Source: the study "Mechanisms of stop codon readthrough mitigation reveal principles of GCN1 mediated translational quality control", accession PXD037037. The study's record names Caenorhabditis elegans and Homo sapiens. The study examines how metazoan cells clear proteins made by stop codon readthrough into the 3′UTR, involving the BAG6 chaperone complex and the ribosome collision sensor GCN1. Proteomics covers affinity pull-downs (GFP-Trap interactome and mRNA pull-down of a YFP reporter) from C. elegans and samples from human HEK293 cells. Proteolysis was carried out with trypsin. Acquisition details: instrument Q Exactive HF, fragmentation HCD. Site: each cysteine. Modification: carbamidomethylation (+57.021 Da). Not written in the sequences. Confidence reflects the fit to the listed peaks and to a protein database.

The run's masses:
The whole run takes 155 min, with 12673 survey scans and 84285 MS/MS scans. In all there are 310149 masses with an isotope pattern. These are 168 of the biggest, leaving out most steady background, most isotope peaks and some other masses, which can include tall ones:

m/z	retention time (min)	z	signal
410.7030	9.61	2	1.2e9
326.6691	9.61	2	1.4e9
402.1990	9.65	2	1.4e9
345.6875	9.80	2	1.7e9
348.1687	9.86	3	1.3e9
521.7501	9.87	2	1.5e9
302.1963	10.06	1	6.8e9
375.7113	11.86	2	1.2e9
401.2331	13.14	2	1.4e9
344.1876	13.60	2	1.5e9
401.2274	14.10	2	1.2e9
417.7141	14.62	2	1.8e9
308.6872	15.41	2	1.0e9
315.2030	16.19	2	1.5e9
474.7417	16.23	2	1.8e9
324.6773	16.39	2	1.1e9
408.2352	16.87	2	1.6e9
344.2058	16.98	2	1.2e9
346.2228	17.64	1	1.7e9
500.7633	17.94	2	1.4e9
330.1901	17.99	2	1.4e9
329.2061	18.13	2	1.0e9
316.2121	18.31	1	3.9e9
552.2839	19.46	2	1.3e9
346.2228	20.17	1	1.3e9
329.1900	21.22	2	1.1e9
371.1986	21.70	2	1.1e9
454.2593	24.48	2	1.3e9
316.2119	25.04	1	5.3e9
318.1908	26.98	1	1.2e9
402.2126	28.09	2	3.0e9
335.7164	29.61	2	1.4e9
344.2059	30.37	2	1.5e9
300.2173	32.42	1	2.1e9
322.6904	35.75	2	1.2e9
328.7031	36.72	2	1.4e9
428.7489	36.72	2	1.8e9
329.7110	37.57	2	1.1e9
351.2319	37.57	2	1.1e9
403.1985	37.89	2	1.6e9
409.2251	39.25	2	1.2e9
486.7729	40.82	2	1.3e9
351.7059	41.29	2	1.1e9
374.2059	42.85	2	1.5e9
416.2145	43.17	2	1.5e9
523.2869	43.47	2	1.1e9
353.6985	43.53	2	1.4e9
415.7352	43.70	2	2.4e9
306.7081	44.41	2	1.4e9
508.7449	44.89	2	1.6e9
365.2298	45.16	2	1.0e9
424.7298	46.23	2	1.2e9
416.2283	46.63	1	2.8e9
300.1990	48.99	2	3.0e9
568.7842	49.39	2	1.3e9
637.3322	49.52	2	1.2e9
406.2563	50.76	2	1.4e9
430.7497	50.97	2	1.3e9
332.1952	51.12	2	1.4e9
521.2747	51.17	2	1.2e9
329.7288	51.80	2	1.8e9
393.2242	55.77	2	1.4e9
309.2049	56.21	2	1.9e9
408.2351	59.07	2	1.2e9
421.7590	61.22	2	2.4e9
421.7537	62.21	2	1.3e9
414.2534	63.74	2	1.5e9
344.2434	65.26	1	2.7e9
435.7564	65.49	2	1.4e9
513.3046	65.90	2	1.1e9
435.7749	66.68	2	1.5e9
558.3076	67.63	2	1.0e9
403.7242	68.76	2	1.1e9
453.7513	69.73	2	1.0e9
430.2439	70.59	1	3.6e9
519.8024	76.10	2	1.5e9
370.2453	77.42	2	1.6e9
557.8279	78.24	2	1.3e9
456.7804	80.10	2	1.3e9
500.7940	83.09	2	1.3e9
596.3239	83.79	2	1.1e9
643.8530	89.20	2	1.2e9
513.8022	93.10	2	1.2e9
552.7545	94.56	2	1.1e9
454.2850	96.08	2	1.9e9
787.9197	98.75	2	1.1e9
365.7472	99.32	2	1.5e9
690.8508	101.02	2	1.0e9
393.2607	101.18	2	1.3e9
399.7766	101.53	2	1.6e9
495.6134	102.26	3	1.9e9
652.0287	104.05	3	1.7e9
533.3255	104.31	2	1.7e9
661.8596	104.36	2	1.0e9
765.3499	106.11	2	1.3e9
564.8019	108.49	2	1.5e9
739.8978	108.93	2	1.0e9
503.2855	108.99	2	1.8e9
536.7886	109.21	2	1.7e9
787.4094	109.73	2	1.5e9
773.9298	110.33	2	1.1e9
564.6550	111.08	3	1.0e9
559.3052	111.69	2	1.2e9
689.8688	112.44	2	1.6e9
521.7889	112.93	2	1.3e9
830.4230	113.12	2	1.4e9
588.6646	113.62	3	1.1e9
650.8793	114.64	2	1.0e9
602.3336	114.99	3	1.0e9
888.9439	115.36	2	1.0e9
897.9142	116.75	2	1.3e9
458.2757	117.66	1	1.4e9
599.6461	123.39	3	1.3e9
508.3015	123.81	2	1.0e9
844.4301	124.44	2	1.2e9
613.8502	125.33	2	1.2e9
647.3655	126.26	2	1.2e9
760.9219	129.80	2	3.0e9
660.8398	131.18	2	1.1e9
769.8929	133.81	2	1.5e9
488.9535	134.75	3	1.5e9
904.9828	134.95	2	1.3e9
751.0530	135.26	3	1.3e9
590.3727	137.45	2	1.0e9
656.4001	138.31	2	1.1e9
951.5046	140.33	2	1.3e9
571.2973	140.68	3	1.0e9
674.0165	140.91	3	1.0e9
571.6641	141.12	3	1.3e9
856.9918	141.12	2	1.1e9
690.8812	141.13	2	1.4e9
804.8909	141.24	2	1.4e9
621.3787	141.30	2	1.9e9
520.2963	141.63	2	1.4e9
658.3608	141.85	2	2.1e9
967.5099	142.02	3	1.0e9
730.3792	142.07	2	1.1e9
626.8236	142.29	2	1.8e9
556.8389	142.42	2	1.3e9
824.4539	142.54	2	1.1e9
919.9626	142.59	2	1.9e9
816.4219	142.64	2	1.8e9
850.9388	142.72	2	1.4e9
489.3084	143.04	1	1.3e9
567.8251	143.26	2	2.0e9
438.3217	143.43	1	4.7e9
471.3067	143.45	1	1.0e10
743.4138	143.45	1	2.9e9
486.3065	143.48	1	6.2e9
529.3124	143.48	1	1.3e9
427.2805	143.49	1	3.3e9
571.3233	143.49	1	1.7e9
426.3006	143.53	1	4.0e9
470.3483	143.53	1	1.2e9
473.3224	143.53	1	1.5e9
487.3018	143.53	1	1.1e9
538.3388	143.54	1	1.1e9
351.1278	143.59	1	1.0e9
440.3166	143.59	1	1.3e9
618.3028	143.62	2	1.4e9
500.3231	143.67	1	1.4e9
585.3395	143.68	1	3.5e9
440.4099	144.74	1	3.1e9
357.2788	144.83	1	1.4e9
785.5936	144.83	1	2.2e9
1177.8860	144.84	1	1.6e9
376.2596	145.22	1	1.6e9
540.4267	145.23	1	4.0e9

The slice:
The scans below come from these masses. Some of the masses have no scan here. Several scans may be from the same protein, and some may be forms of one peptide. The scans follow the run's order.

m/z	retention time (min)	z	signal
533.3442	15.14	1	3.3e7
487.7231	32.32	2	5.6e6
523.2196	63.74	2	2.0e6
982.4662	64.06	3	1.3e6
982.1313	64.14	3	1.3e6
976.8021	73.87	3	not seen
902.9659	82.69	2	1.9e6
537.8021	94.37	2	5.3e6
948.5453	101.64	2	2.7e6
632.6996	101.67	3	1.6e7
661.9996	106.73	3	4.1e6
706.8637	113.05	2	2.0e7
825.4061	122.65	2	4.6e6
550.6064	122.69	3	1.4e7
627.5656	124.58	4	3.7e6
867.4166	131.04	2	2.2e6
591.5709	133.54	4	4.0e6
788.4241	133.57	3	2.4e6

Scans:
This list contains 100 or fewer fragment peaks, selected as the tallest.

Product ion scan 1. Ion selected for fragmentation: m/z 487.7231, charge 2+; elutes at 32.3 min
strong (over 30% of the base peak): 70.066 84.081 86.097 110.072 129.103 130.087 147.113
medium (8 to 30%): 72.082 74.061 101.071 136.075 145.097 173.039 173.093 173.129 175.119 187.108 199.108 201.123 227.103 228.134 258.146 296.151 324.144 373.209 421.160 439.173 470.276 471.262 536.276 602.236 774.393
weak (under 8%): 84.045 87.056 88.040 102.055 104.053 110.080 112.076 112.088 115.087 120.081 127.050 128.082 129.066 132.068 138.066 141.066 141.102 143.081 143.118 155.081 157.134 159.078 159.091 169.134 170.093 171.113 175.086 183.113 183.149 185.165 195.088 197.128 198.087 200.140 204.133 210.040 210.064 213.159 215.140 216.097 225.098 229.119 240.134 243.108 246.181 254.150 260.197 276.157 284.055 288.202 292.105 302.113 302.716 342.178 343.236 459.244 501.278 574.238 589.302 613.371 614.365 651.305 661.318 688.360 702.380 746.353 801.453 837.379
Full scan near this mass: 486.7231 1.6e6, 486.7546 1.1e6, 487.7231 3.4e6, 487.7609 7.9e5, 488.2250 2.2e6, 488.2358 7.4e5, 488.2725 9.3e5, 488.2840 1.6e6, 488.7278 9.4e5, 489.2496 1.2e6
Hits: {"HWDYPEK": "high"}
Protein: Probable N-acetylgalactosaminyltransferase 7 (gly-7, O61397)
Interpreted peaks:
y1 147.113
y2 276.157
y3 373.209
y4 536.276
y5 651.305
y6 837.379
b2 324.144
b3 439.173
b4 602.236
y1-H2O 129.103
y1-NH3 130.087
y2-H2O 258.146
b3-H2O 421.160
a2 296.151
a4 574.238
P immonium 70.066
E-H2O immonium 84.045
K-NH3 immonium 84.081
D immonium 88.040
E immonium 102.055
H immonium 110.072
Y immonium 136.075
W immonium 159.091

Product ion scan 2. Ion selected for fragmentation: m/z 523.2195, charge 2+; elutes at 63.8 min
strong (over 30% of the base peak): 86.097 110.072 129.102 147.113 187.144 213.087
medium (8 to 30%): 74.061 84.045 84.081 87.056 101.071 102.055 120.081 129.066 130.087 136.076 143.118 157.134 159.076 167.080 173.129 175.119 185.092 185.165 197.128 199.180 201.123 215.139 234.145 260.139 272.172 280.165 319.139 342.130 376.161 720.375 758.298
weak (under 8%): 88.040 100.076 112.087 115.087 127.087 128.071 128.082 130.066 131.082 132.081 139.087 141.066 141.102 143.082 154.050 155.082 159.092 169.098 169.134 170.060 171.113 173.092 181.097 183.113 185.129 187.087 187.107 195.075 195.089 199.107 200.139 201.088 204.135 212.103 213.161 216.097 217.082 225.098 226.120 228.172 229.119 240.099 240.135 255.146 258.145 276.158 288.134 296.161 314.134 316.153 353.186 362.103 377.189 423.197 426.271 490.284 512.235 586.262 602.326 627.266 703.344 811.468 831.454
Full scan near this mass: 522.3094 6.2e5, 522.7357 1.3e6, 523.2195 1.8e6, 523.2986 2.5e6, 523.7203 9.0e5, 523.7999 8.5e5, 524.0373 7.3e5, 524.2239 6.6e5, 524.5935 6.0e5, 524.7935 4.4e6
Hits: {"TWMDDYSK": "fairly high"}
Protein: Probable N-acetylgalactosaminyltransferase 7 (gly-7, O61397)
Interpreted peaks:
y1 147.113
y2 234.145
y4 512.235
y5 627.266
y5²⁺ 314.134
y6 758.298
b2 288.134
y1-H2O 129.102
y1-NH3 130.087
a1 74.061
a2 260.139
K-NH3 immonium 84.081
D immonium 88.040
Y immonium 136.076
W immonium 159.092

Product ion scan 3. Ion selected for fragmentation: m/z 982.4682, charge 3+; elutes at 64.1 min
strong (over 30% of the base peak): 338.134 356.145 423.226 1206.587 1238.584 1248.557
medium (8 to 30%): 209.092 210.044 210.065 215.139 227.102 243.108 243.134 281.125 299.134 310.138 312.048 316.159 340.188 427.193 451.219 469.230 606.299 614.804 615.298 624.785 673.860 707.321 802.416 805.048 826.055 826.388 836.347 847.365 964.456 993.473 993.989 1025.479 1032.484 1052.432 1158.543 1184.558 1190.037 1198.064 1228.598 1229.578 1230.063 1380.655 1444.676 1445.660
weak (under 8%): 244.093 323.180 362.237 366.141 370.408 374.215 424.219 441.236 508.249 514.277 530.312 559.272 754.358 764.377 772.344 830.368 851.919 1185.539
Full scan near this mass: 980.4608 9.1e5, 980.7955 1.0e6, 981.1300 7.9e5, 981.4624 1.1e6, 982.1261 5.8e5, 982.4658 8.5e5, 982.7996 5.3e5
Hits: {"EPEIPSNQPGEHGKPVPVTDEEGM[+15.9949]AAGR at M+1": "fairly high"}
Protein: Probable N-acetylgalactosaminyltransferase 7 (gly-7, O61397)
Interpreted peaks:
y4 374.215
y7 707.321
y8 836.347
y10 1052.432
y12 1248.557
y12²⁺ 624.785
y14 1444.676
y20²⁺ 1025.479
y24²⁺ 1238.584
b2 227.102
b3 356.145
b4 469.230
y6-CH4SO 514.277
y6-NH3²⁺ 281.125
y12-CH4SO 1184.558
y24-CH4SO²⁺ 1206.587
y24-H2O²⁺ 1229.578
y24-NH3²⁺ 1230.063
b2-H2O 209.092
b3-H2O 338.134
b4-H2O 451.219
a4 441.236
int. EI-CO 215.139
int. NQ 243.108
int. EI 243.134
int. PSN 299.134
int. PEI 340.188
int. PSNQ 427.193
int. PGEHGK 606.299

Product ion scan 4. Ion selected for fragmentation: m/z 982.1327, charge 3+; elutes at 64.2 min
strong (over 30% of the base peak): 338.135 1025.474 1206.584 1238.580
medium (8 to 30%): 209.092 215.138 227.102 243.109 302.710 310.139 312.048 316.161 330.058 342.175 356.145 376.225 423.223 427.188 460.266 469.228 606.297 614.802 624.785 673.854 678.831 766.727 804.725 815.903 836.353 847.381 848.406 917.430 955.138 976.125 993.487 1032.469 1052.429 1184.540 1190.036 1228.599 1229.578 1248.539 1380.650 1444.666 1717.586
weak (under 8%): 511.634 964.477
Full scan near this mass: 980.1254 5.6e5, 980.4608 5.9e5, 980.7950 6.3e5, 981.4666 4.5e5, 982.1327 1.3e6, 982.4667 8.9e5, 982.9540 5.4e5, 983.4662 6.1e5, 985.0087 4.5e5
Hits: {"EPEIPSNQPGEHGKPVPVTDEEGM[+15.9949]AAGR": "fairly high"}
Protein: Probable N-acetylgalactosaminyltransferase 7 (gly-7, O61397)
Interpreted peaks:
y8 836.353
y10 1052.429
y12 1248.539
y12²⁺ 624.785
y14 1444.666
y20²⁺ 1025.474
y23²⁺ 1190.036
y24²⁺ 1238.580
b2 227.102
b3 356.145
b4 469.228
y20-CH4SO²⁺ 993.487
y24-CH4SO²⁺ 1206.584
y24-H2O²⁺ 1229.578
b2-H2O 209.092
b3-H2O 338.135
b10-NH3 1032.469
parent-H2O³⁺ 976.125
int. NQ 243.109
int. PGEHGK 606.297

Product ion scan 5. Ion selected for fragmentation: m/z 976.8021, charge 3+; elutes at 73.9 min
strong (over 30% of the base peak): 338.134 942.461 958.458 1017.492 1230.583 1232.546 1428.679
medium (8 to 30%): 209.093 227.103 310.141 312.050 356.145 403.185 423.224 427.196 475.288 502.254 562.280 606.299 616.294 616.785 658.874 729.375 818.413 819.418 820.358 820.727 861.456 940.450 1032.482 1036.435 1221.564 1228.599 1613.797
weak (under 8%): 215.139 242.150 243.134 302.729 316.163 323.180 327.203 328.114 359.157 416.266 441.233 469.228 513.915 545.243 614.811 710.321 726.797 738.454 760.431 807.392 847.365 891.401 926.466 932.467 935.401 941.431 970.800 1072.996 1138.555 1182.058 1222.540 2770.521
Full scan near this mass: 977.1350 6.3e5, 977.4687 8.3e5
Against scan 4, this peptide measures about 15.99 Da lighter. Recurring here: scan 4's b2, b3 and b4. Shifted by that mass, divided by the ion's charge: that scan's y8 to 820.358, y10 to 1036.435, y12 to 1232.546, y12²⁺ to 616.785, y14 to 1428.679.
Hits: {"EPEIPSNQPGEHGKPVPVTDEEGMAAGR": "high"}
Protein: Probable N-acetylgalactosaminyltransferase 7 (gly-7, O61397)
Interpreted peaks:
y6 562.280
y8 820.358
y9 935.401
y10 1036.435
y12 1232.546
y12²⁺ 616.785
y14 1428.679
y16 1613.797
y16²⁺ 807.392
y18²⁺ 940.450
y20²⁺ 1017.492
y22²⁺ 1138.555
y23²⁺ 1182.058
y24²⁺ 1230.583
b2 227.103
b3 356.145
b4 469.228
y6-NH3 545.243
y21-NH3²⁺ 1072.996
y24-H2O²⁺ 1221.564
b2-H2O 209.093
b3-H2O 338.134
a4 441.233
parent-H2O³⁺ 970.800
int. EI-CO 215.139
int. EI 243.134
int. PSNQ 427.196
int. PGEHGK 606.299

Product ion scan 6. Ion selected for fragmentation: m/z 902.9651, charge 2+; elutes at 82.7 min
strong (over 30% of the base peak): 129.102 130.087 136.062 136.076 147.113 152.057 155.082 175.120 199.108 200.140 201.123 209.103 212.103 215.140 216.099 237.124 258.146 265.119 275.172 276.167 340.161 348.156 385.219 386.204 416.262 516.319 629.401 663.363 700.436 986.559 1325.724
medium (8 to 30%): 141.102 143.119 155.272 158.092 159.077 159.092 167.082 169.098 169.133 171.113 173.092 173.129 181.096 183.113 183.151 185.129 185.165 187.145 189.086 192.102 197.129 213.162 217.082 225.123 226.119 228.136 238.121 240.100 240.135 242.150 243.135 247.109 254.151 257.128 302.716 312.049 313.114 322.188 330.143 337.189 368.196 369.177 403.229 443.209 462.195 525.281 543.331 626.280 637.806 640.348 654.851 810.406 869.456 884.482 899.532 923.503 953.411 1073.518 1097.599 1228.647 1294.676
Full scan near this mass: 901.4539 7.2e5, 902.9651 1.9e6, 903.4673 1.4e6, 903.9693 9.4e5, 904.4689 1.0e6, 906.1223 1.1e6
Hits: {"YTTNPNQSAQALLQQK": "high"}
Protein: Probable ATP-dependent RNA helicase spindle-E (ythc-2, Q20644)
Interpreted peaks:
y1 147.113
y2 275.172
y3 403.229
y4 516.319
y5 629.401
y6 700.436
y8 899.532
y9 986.559
y12 1325.724
y12²⁺ 663.363
b2 265.119
y1-H2O 129.102
y1-NH3 130.087
y2-NH3 258.146
y3-H2O 385.219
y3-NH3 386.204
y10-NH3 1097.599
y12-NH3²⁺ 654.851
b2-H2O 247.109
b3-H2O 348.156
b4-H2O 462.195
a2 237.124
int. NQS 330.143
int. PNQ 340.161
Y immonium 136.076

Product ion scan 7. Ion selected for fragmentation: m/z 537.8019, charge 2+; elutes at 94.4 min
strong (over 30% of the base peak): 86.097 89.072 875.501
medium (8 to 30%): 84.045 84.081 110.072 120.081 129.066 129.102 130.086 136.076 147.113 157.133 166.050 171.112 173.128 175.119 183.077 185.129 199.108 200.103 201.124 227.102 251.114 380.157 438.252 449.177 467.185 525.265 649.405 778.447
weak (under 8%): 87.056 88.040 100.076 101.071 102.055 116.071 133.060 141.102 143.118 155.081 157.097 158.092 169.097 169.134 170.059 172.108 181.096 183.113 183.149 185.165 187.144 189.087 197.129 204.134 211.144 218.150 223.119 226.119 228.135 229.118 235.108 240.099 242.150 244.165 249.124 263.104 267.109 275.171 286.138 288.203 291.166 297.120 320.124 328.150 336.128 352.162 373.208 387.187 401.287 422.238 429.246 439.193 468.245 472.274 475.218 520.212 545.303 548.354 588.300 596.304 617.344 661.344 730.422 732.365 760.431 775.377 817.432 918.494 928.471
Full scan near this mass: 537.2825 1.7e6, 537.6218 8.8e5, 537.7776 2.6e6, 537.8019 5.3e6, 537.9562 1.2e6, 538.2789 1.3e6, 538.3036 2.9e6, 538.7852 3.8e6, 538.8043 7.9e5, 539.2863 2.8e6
Hits: {"AQPETFLLR": "high"}
Protein: LRRCT domain-containing protein (lron-3, Q93177)
Interpreted peaks:
y1 175.119
y2 288.203
y3 401.287
y4 548.354
y5 649.405
y6 778.447
y7 875.501
y7²⁺ 438.252
b2 200.103
y1-NH3 158.092
y6-H2O 760.431
y7-H2O²⁺ 429.246
b2-NH3 183.077
a2 172.108
int. PET 328.150
int. PETF 475.218
int. PETFL 588.300
E-H2O immonium 84.045
L/I immonium 86.097
Q immonium 101.071
E immonium 102.055
F immonium 120.081

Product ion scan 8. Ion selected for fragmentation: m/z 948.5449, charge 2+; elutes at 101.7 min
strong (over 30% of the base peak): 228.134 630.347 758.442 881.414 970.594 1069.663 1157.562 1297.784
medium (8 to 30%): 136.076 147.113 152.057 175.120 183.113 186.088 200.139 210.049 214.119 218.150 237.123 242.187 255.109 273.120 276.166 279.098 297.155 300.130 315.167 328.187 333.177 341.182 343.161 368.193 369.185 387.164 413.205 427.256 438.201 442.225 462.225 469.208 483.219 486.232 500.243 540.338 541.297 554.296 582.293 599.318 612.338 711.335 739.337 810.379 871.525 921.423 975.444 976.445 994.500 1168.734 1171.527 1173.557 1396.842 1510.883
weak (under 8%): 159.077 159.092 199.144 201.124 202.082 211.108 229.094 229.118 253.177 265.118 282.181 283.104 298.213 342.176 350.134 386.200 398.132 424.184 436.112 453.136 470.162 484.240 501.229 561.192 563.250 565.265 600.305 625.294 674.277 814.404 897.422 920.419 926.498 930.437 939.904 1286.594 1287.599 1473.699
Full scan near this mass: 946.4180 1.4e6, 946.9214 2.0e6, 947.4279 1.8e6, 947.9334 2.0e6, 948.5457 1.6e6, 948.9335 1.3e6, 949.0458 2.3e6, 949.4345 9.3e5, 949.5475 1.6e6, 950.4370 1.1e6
Hits: {"LNSANVEVVVIKPTVDAK": "high"}
Protein: Proteasome subunit alpha type-5 (pas-5, Q95008)
Interpreted peaks:
y1 147.113
y2 218.150
y3 333.177
y6 630.347
y7 758.442
y8 871.525
y9 970.594
y10 1069.663
y11 1168.734
y12 1297.784
y13 1396.842
y14 1510.883
b2 228.134
b3 315.167
b4 386.200
b5 500.243
b6 599.318
b9 926.498
y2-NH3 201.124
y6-H2O 612.338
b2-NH3 211.108
b3-H2O 297.155
b4-H2O 368.193
b5-NH3 483.219
b6-NH3 582.293
b7-NH3 711.335
a2 200.139
int. SA 159.077
int. AN 186.088
int. VV 199.144
int. NS 202.082
int. NV 214.119
int. VE 229.118
int. IK 242.187
int. NSA-H2O 255.109
int. NSA 273.120
int. VVV 298.213
int. VEV 328.187
int. NVE 343.161
int. NSAN 387.164
int. PTVD 413.205
int. VEVV 427.256
int. PTVDA 484.240

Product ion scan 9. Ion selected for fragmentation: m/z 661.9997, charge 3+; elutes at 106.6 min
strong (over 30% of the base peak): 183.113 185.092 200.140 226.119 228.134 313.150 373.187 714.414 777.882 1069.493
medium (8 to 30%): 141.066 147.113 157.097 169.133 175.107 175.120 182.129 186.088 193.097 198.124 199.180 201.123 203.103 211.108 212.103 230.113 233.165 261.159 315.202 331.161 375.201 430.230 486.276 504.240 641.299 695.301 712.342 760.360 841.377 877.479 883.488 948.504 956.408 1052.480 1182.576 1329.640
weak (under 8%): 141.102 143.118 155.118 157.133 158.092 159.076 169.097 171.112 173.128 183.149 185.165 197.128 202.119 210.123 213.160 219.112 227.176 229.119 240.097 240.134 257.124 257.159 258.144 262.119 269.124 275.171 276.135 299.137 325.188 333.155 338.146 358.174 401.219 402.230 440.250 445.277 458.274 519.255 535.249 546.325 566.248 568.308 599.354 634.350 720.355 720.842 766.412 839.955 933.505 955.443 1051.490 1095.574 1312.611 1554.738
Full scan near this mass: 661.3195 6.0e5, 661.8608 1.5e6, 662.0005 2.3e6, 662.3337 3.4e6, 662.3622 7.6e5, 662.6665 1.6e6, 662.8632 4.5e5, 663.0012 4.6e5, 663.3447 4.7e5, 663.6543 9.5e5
Hits: {"TTQVPQFILDEAHENNK": "high"}
Protein: Probable ATP-dependent RNA helicase spindle-E (ythc-2, Q20644)
Interpreted peaks:
y1 147.113
y2 261.159
y3 375.201
y4 504.240
y5 641.299
y6 712.342
y7 841.377
y8 956.408
y9 1069.493
y9²⁺ 535.249
y10 1182.576
y11 1329.640
y13 1554.738
y13²⁺ 777.882
b2 203.103
b3 331.161
b4 430.230
y3-NH3 358.174
y9-H2O 1051.490
y11-NH3 1312.611
y12-H2O²⁺ 720.355
y12-NH3²⁺ 720.842
b2-H2O 185.092
b3-H2O 313.150
a2 175.107
int. QVP 325.188
int. EAH 338.146
int. PQF 373.187
int. PQFIL 599.354
Probably co-isolated: LNFAYPATGLQK/2 at m/z 661.86, with b2 228.134, y2 275.171, y4 445.277, y5 546.325, y7 714.414, y8 877.479

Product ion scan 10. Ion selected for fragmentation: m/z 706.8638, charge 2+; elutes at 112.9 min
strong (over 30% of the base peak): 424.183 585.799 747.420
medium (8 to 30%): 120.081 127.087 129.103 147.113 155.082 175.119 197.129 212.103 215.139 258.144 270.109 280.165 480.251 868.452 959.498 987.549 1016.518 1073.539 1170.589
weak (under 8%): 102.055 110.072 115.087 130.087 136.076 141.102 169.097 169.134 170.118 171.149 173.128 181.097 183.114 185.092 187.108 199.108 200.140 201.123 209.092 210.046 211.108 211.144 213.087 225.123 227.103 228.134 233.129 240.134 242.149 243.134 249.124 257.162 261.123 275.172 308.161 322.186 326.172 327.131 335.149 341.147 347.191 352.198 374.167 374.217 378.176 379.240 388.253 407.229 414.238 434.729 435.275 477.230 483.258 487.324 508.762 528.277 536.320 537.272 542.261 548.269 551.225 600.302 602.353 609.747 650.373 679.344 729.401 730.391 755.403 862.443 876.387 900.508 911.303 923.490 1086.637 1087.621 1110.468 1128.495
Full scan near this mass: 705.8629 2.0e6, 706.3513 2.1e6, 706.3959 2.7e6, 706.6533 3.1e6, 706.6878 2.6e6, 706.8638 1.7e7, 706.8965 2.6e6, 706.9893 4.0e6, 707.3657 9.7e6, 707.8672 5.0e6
Hits: {"ELPGGPDPNTIFR": "high"}
Protein: Probable N-acetylgalactosaminyltransferase 7 (gly-7, O61397)
Interpreted peaks:
y1 175.119
y2 322.186
y3 435.275
y4 536.320
y6 747.420
y7 862.443
y8 959.498
y8²⁺ 480.251
y9 1016.518
y9²⁺ 508.762
y10 1073.539
y10²⁺ 537.272
y11 1170.589
y11²⁺ 585.799
b2 243.134
y6-H2O 729.401
y6-NH3 730.391
b2-H2O 225.123
a1 102.055
a2 215.139
int. PG-CO 127.087
int. PG 155.082
int. PD-CO 185.092
int. LP 211.144
int. PN 212.103
int. PD 213.087
int. GPD 270.109
int. DPN 327.131
int. PDPN 424.183
F immonium 120.081

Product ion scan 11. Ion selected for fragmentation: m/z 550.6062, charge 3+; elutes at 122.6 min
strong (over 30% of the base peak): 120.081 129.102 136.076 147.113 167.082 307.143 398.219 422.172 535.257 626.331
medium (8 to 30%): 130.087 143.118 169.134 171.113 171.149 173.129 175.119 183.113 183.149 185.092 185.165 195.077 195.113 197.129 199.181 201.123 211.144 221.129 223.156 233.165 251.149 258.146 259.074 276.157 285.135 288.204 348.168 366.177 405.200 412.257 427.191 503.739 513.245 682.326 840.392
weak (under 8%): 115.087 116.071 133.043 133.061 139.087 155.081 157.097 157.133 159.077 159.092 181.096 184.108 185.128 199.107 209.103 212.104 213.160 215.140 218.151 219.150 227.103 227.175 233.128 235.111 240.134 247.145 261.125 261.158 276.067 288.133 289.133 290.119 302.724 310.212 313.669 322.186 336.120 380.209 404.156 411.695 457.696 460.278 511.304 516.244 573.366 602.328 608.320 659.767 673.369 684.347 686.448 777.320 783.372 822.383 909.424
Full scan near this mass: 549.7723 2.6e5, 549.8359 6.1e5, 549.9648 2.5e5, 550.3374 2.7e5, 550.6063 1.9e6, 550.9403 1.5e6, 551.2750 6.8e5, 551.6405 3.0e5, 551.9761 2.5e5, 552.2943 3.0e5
Hits: {"LFHLDPSGTFIDCK": "high"}
Protein: Proteasome subunit alpha type-5 (pas-5, Q95008)
Interpreted peaks:
y1 147.113
y2 307.143
y3 422.172
y4 535.257
y5 682.326
y6 783.372
y7 840.392
b2 261.158
b3 398.219
b4 511.304
b5 626.331
b5²⁺ 313.669
y1-H2O 129.102
y1-NH3 130.087
y2-H2O 289.133
y2-NH3 290.119
y3-H2O 404.156
y7-H2O 822.383
y7-H2O²⁺ 411.695
y9-H2O²⁺ 503.739
b3-H2O 380.209
b5-H2O 608.320
a2 233.165
int. PS-CO 157.097
int. GT 159.077
int. PS-H2O 167.082
int. PS 185.092
int. HL-CO 223.156
int. HL 251.149
int. DC 276.067
int. FH 285.135
int. HLD 366.177
int. FHLD 513.245
F immonium 120.081
C(cam) immonium 133.043

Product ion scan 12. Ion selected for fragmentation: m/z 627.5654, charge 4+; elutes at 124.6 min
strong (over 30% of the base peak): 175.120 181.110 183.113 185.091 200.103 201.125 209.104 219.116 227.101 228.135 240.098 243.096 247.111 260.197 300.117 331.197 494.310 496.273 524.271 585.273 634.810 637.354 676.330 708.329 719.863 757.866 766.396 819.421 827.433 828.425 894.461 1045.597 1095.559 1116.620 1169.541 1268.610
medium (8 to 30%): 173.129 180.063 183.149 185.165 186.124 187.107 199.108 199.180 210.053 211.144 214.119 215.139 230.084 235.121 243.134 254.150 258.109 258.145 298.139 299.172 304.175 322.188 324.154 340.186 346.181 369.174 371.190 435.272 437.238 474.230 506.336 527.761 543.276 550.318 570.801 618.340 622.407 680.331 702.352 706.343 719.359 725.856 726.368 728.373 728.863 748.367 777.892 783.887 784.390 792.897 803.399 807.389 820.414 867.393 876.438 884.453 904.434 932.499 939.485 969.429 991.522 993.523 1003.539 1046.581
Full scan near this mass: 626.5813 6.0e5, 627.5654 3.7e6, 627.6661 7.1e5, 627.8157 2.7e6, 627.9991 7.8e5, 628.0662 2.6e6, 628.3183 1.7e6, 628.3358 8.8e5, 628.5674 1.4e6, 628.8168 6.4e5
Hits: {"SPPELIEQVVM[+15.9949]VDDDSDKPHLK": "high"}
Protein: Probable N-acetylgalactosaminyltransferase 7 (gly-7, O61397)
Interpreted peaks:
y2 260.197
y4 494.310
y5 622.407
y8 939.485
y9²⁺ 527.761
y10 1169.541
y10²⁺ 585.273
y11 1268.610
y11²⁺ 634.810
y12²⁺ 708.329
y13²⁺ 757.866
y14²⁺ 807.389
b2 185.091
b5 524.271
b6 637.354
b7 766.396
b8 894.461
b9 993.523
y12-CH4SO²⁺ 676.330
y13-CH4SO²⁺ 725.856
b8-H2O 876.438
a3 254.150
a5 496.273
int. PPE 324.154
int. PEL 340.186
int. VVM[+15.9949] 346.181
int. IEQ 371.190
int. PPEL 437.238

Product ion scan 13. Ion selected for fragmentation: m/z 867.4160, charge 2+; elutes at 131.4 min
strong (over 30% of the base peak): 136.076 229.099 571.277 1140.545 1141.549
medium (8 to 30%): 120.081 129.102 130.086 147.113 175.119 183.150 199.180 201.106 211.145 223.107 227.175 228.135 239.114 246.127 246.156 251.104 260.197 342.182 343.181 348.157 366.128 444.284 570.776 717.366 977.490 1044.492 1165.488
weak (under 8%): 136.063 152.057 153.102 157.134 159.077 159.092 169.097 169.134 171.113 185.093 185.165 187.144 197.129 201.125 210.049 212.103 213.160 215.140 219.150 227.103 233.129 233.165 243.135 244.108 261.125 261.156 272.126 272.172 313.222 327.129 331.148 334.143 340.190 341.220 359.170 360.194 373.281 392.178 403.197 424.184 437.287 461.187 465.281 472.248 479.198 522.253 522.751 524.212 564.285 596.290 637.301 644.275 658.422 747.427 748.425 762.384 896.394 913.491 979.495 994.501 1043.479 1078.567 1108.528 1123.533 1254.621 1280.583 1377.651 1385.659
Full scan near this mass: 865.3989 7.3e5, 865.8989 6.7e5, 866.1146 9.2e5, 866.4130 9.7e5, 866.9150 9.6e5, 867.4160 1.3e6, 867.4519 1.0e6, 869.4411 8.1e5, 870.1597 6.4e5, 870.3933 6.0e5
Hits: {"SYPMLPPNDVWGEAR at M+2": "high"}
Protein: Probable N-acetylgalactosaminyltransferase 7 (gly-7, O61397)
Interpreted peaks:
y1 175.119
y2 246.156
y6 717.366
y9 1043.479
y9²⁺ 522.253
y10 1140.545
y10²⁺ 570.776
b2 251.104
b3 348.157
b4 479.198
y10-NH3 1123.533
b4-H2O 461.187
a2 223.107
int. PND 327.129
int. PML 342.182
int. PPND 424.184
Y immonium 136.076
W immonium 159.092
y9²⁺ isotope 522.751
y10²⁺ isotope 571.277
y10 isotope 1141.549

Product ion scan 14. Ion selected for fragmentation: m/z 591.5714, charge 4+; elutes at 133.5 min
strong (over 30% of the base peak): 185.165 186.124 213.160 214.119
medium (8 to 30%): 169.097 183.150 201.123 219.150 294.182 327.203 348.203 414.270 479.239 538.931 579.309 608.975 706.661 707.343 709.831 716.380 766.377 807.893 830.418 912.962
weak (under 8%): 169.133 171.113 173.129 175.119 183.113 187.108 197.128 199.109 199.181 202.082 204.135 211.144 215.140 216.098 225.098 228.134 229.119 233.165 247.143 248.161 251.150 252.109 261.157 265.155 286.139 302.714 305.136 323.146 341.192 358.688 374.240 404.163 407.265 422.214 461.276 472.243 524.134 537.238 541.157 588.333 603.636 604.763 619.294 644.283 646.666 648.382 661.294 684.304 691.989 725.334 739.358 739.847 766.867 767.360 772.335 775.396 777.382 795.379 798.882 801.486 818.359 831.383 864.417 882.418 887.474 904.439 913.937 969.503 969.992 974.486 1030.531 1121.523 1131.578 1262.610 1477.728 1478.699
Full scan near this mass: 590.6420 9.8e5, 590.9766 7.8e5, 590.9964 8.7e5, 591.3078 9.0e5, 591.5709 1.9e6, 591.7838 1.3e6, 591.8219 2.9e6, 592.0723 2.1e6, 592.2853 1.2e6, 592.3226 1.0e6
Hits: {"NVIVLPLHSQMTSINHGDIFK": "high"}
Protein: Probable ATP-dependent RNA helicase spindle-E (ythc-2, Q20644)
Interpreted peaks:
y2 294.182
y3 407.265
y3²⁺ 204.135
y5 579.309
y6 716.380
y6²⁺ 358.688
y7 830.418
y9 1030.531
y10 1131.578
y11 1262.610
y13 1477.728
y13²⁺ 739.358
y14²⁺ 807.893
y14³⁺ 538.931
y15²⁺ 864.417
y16²⁺ 912.962
y16³⁺ 608.975
y17²⁺ 969.503
y17³⁺ 646.666
b2 214.119
b3 327.203
y14-H2O²⁺ 798.882
y16-NH3²⁺ 904.439
b18-H2O²⁺ 969.992
a2 186.124
int. GDI 286.139
int. PLH 348.203
Probably co-isolated: HNAVGIDLGTTYSCVGVFMHGK/4 at m/z 591.54, with b2 252.109, b3 323.146, y3 341.192, b4 422.214, b5 479.239, b7 707.343, y7 775.396, y10 1121.523

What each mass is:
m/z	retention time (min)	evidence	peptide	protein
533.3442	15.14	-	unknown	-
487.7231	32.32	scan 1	HWDYPEK	gly-7
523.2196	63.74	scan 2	TWMDDYSK	gly-7
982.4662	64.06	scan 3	EPEIPSNQPGEHGKPVPVTDEEGM[+15.9949]AAGR at M+1	gly-7
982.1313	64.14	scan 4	EPEIPSNQPGEHGKPVPVTDEEGM[+15.9949]AAGR	gly-7
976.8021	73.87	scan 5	EPEIPSNQPGEHGKPVPVTDEEGMAAGR	gly-7
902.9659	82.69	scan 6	YTTNPNQSAQALLQQK	ythc-2
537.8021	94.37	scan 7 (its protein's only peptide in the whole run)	AQPETFLLR	lron-3 (rests on one peptide)
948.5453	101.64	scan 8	LNSANVEVVVIKPTVDAK	pas-5
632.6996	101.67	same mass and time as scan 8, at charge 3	LNSANVEVVVIKPTVDAK	pas-5
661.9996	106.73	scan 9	TTQVPQFILDEAHENNK	ythc-2
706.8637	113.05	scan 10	ELPGGPDPNTIFR	gly-7
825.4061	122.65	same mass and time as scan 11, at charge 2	LFHLDPSGTFIDCK	pas-5
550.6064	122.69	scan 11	LFHLDPSGTFIDCK	pas-5
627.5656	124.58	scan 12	SPPELIEQVVM[+15.9949]VDDDSDKPHLK	gly-7
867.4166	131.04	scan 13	SYPMLPPNDVWGEAR at M+2	gly-7
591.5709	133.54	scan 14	NVIVLPLHSQMTSINHGDIFK	ythc-2
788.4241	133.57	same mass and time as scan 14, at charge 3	NVIVLPLHSQMTSINHGDIFK	ythc-2

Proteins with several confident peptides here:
- Scans 1, 2, 3, 4, 5, 10, 12 and 13: 6 peptides of Probable N-acetylgalactosaminyltransferase 7 (gly-7, O61397). These scans cover residues 66-78, 89-116, 148-154, 183-204, 416-423 and 469-483 of its 601 residues.
- Scans 6, 9 and 14: 3 peptides of Probable ATP-dependent RNA helicase spindle-E (ythc-2, Q20644). These scans cover residues 211-227, 501-516 and 676-696 of its 1425 residues.
- Scans 8 and 11: 2 peptides of Proteasome subunit alpha type-5 (pas-5, Q95008). These scans cover residues 152-165 and 209-226 of its 248 residues.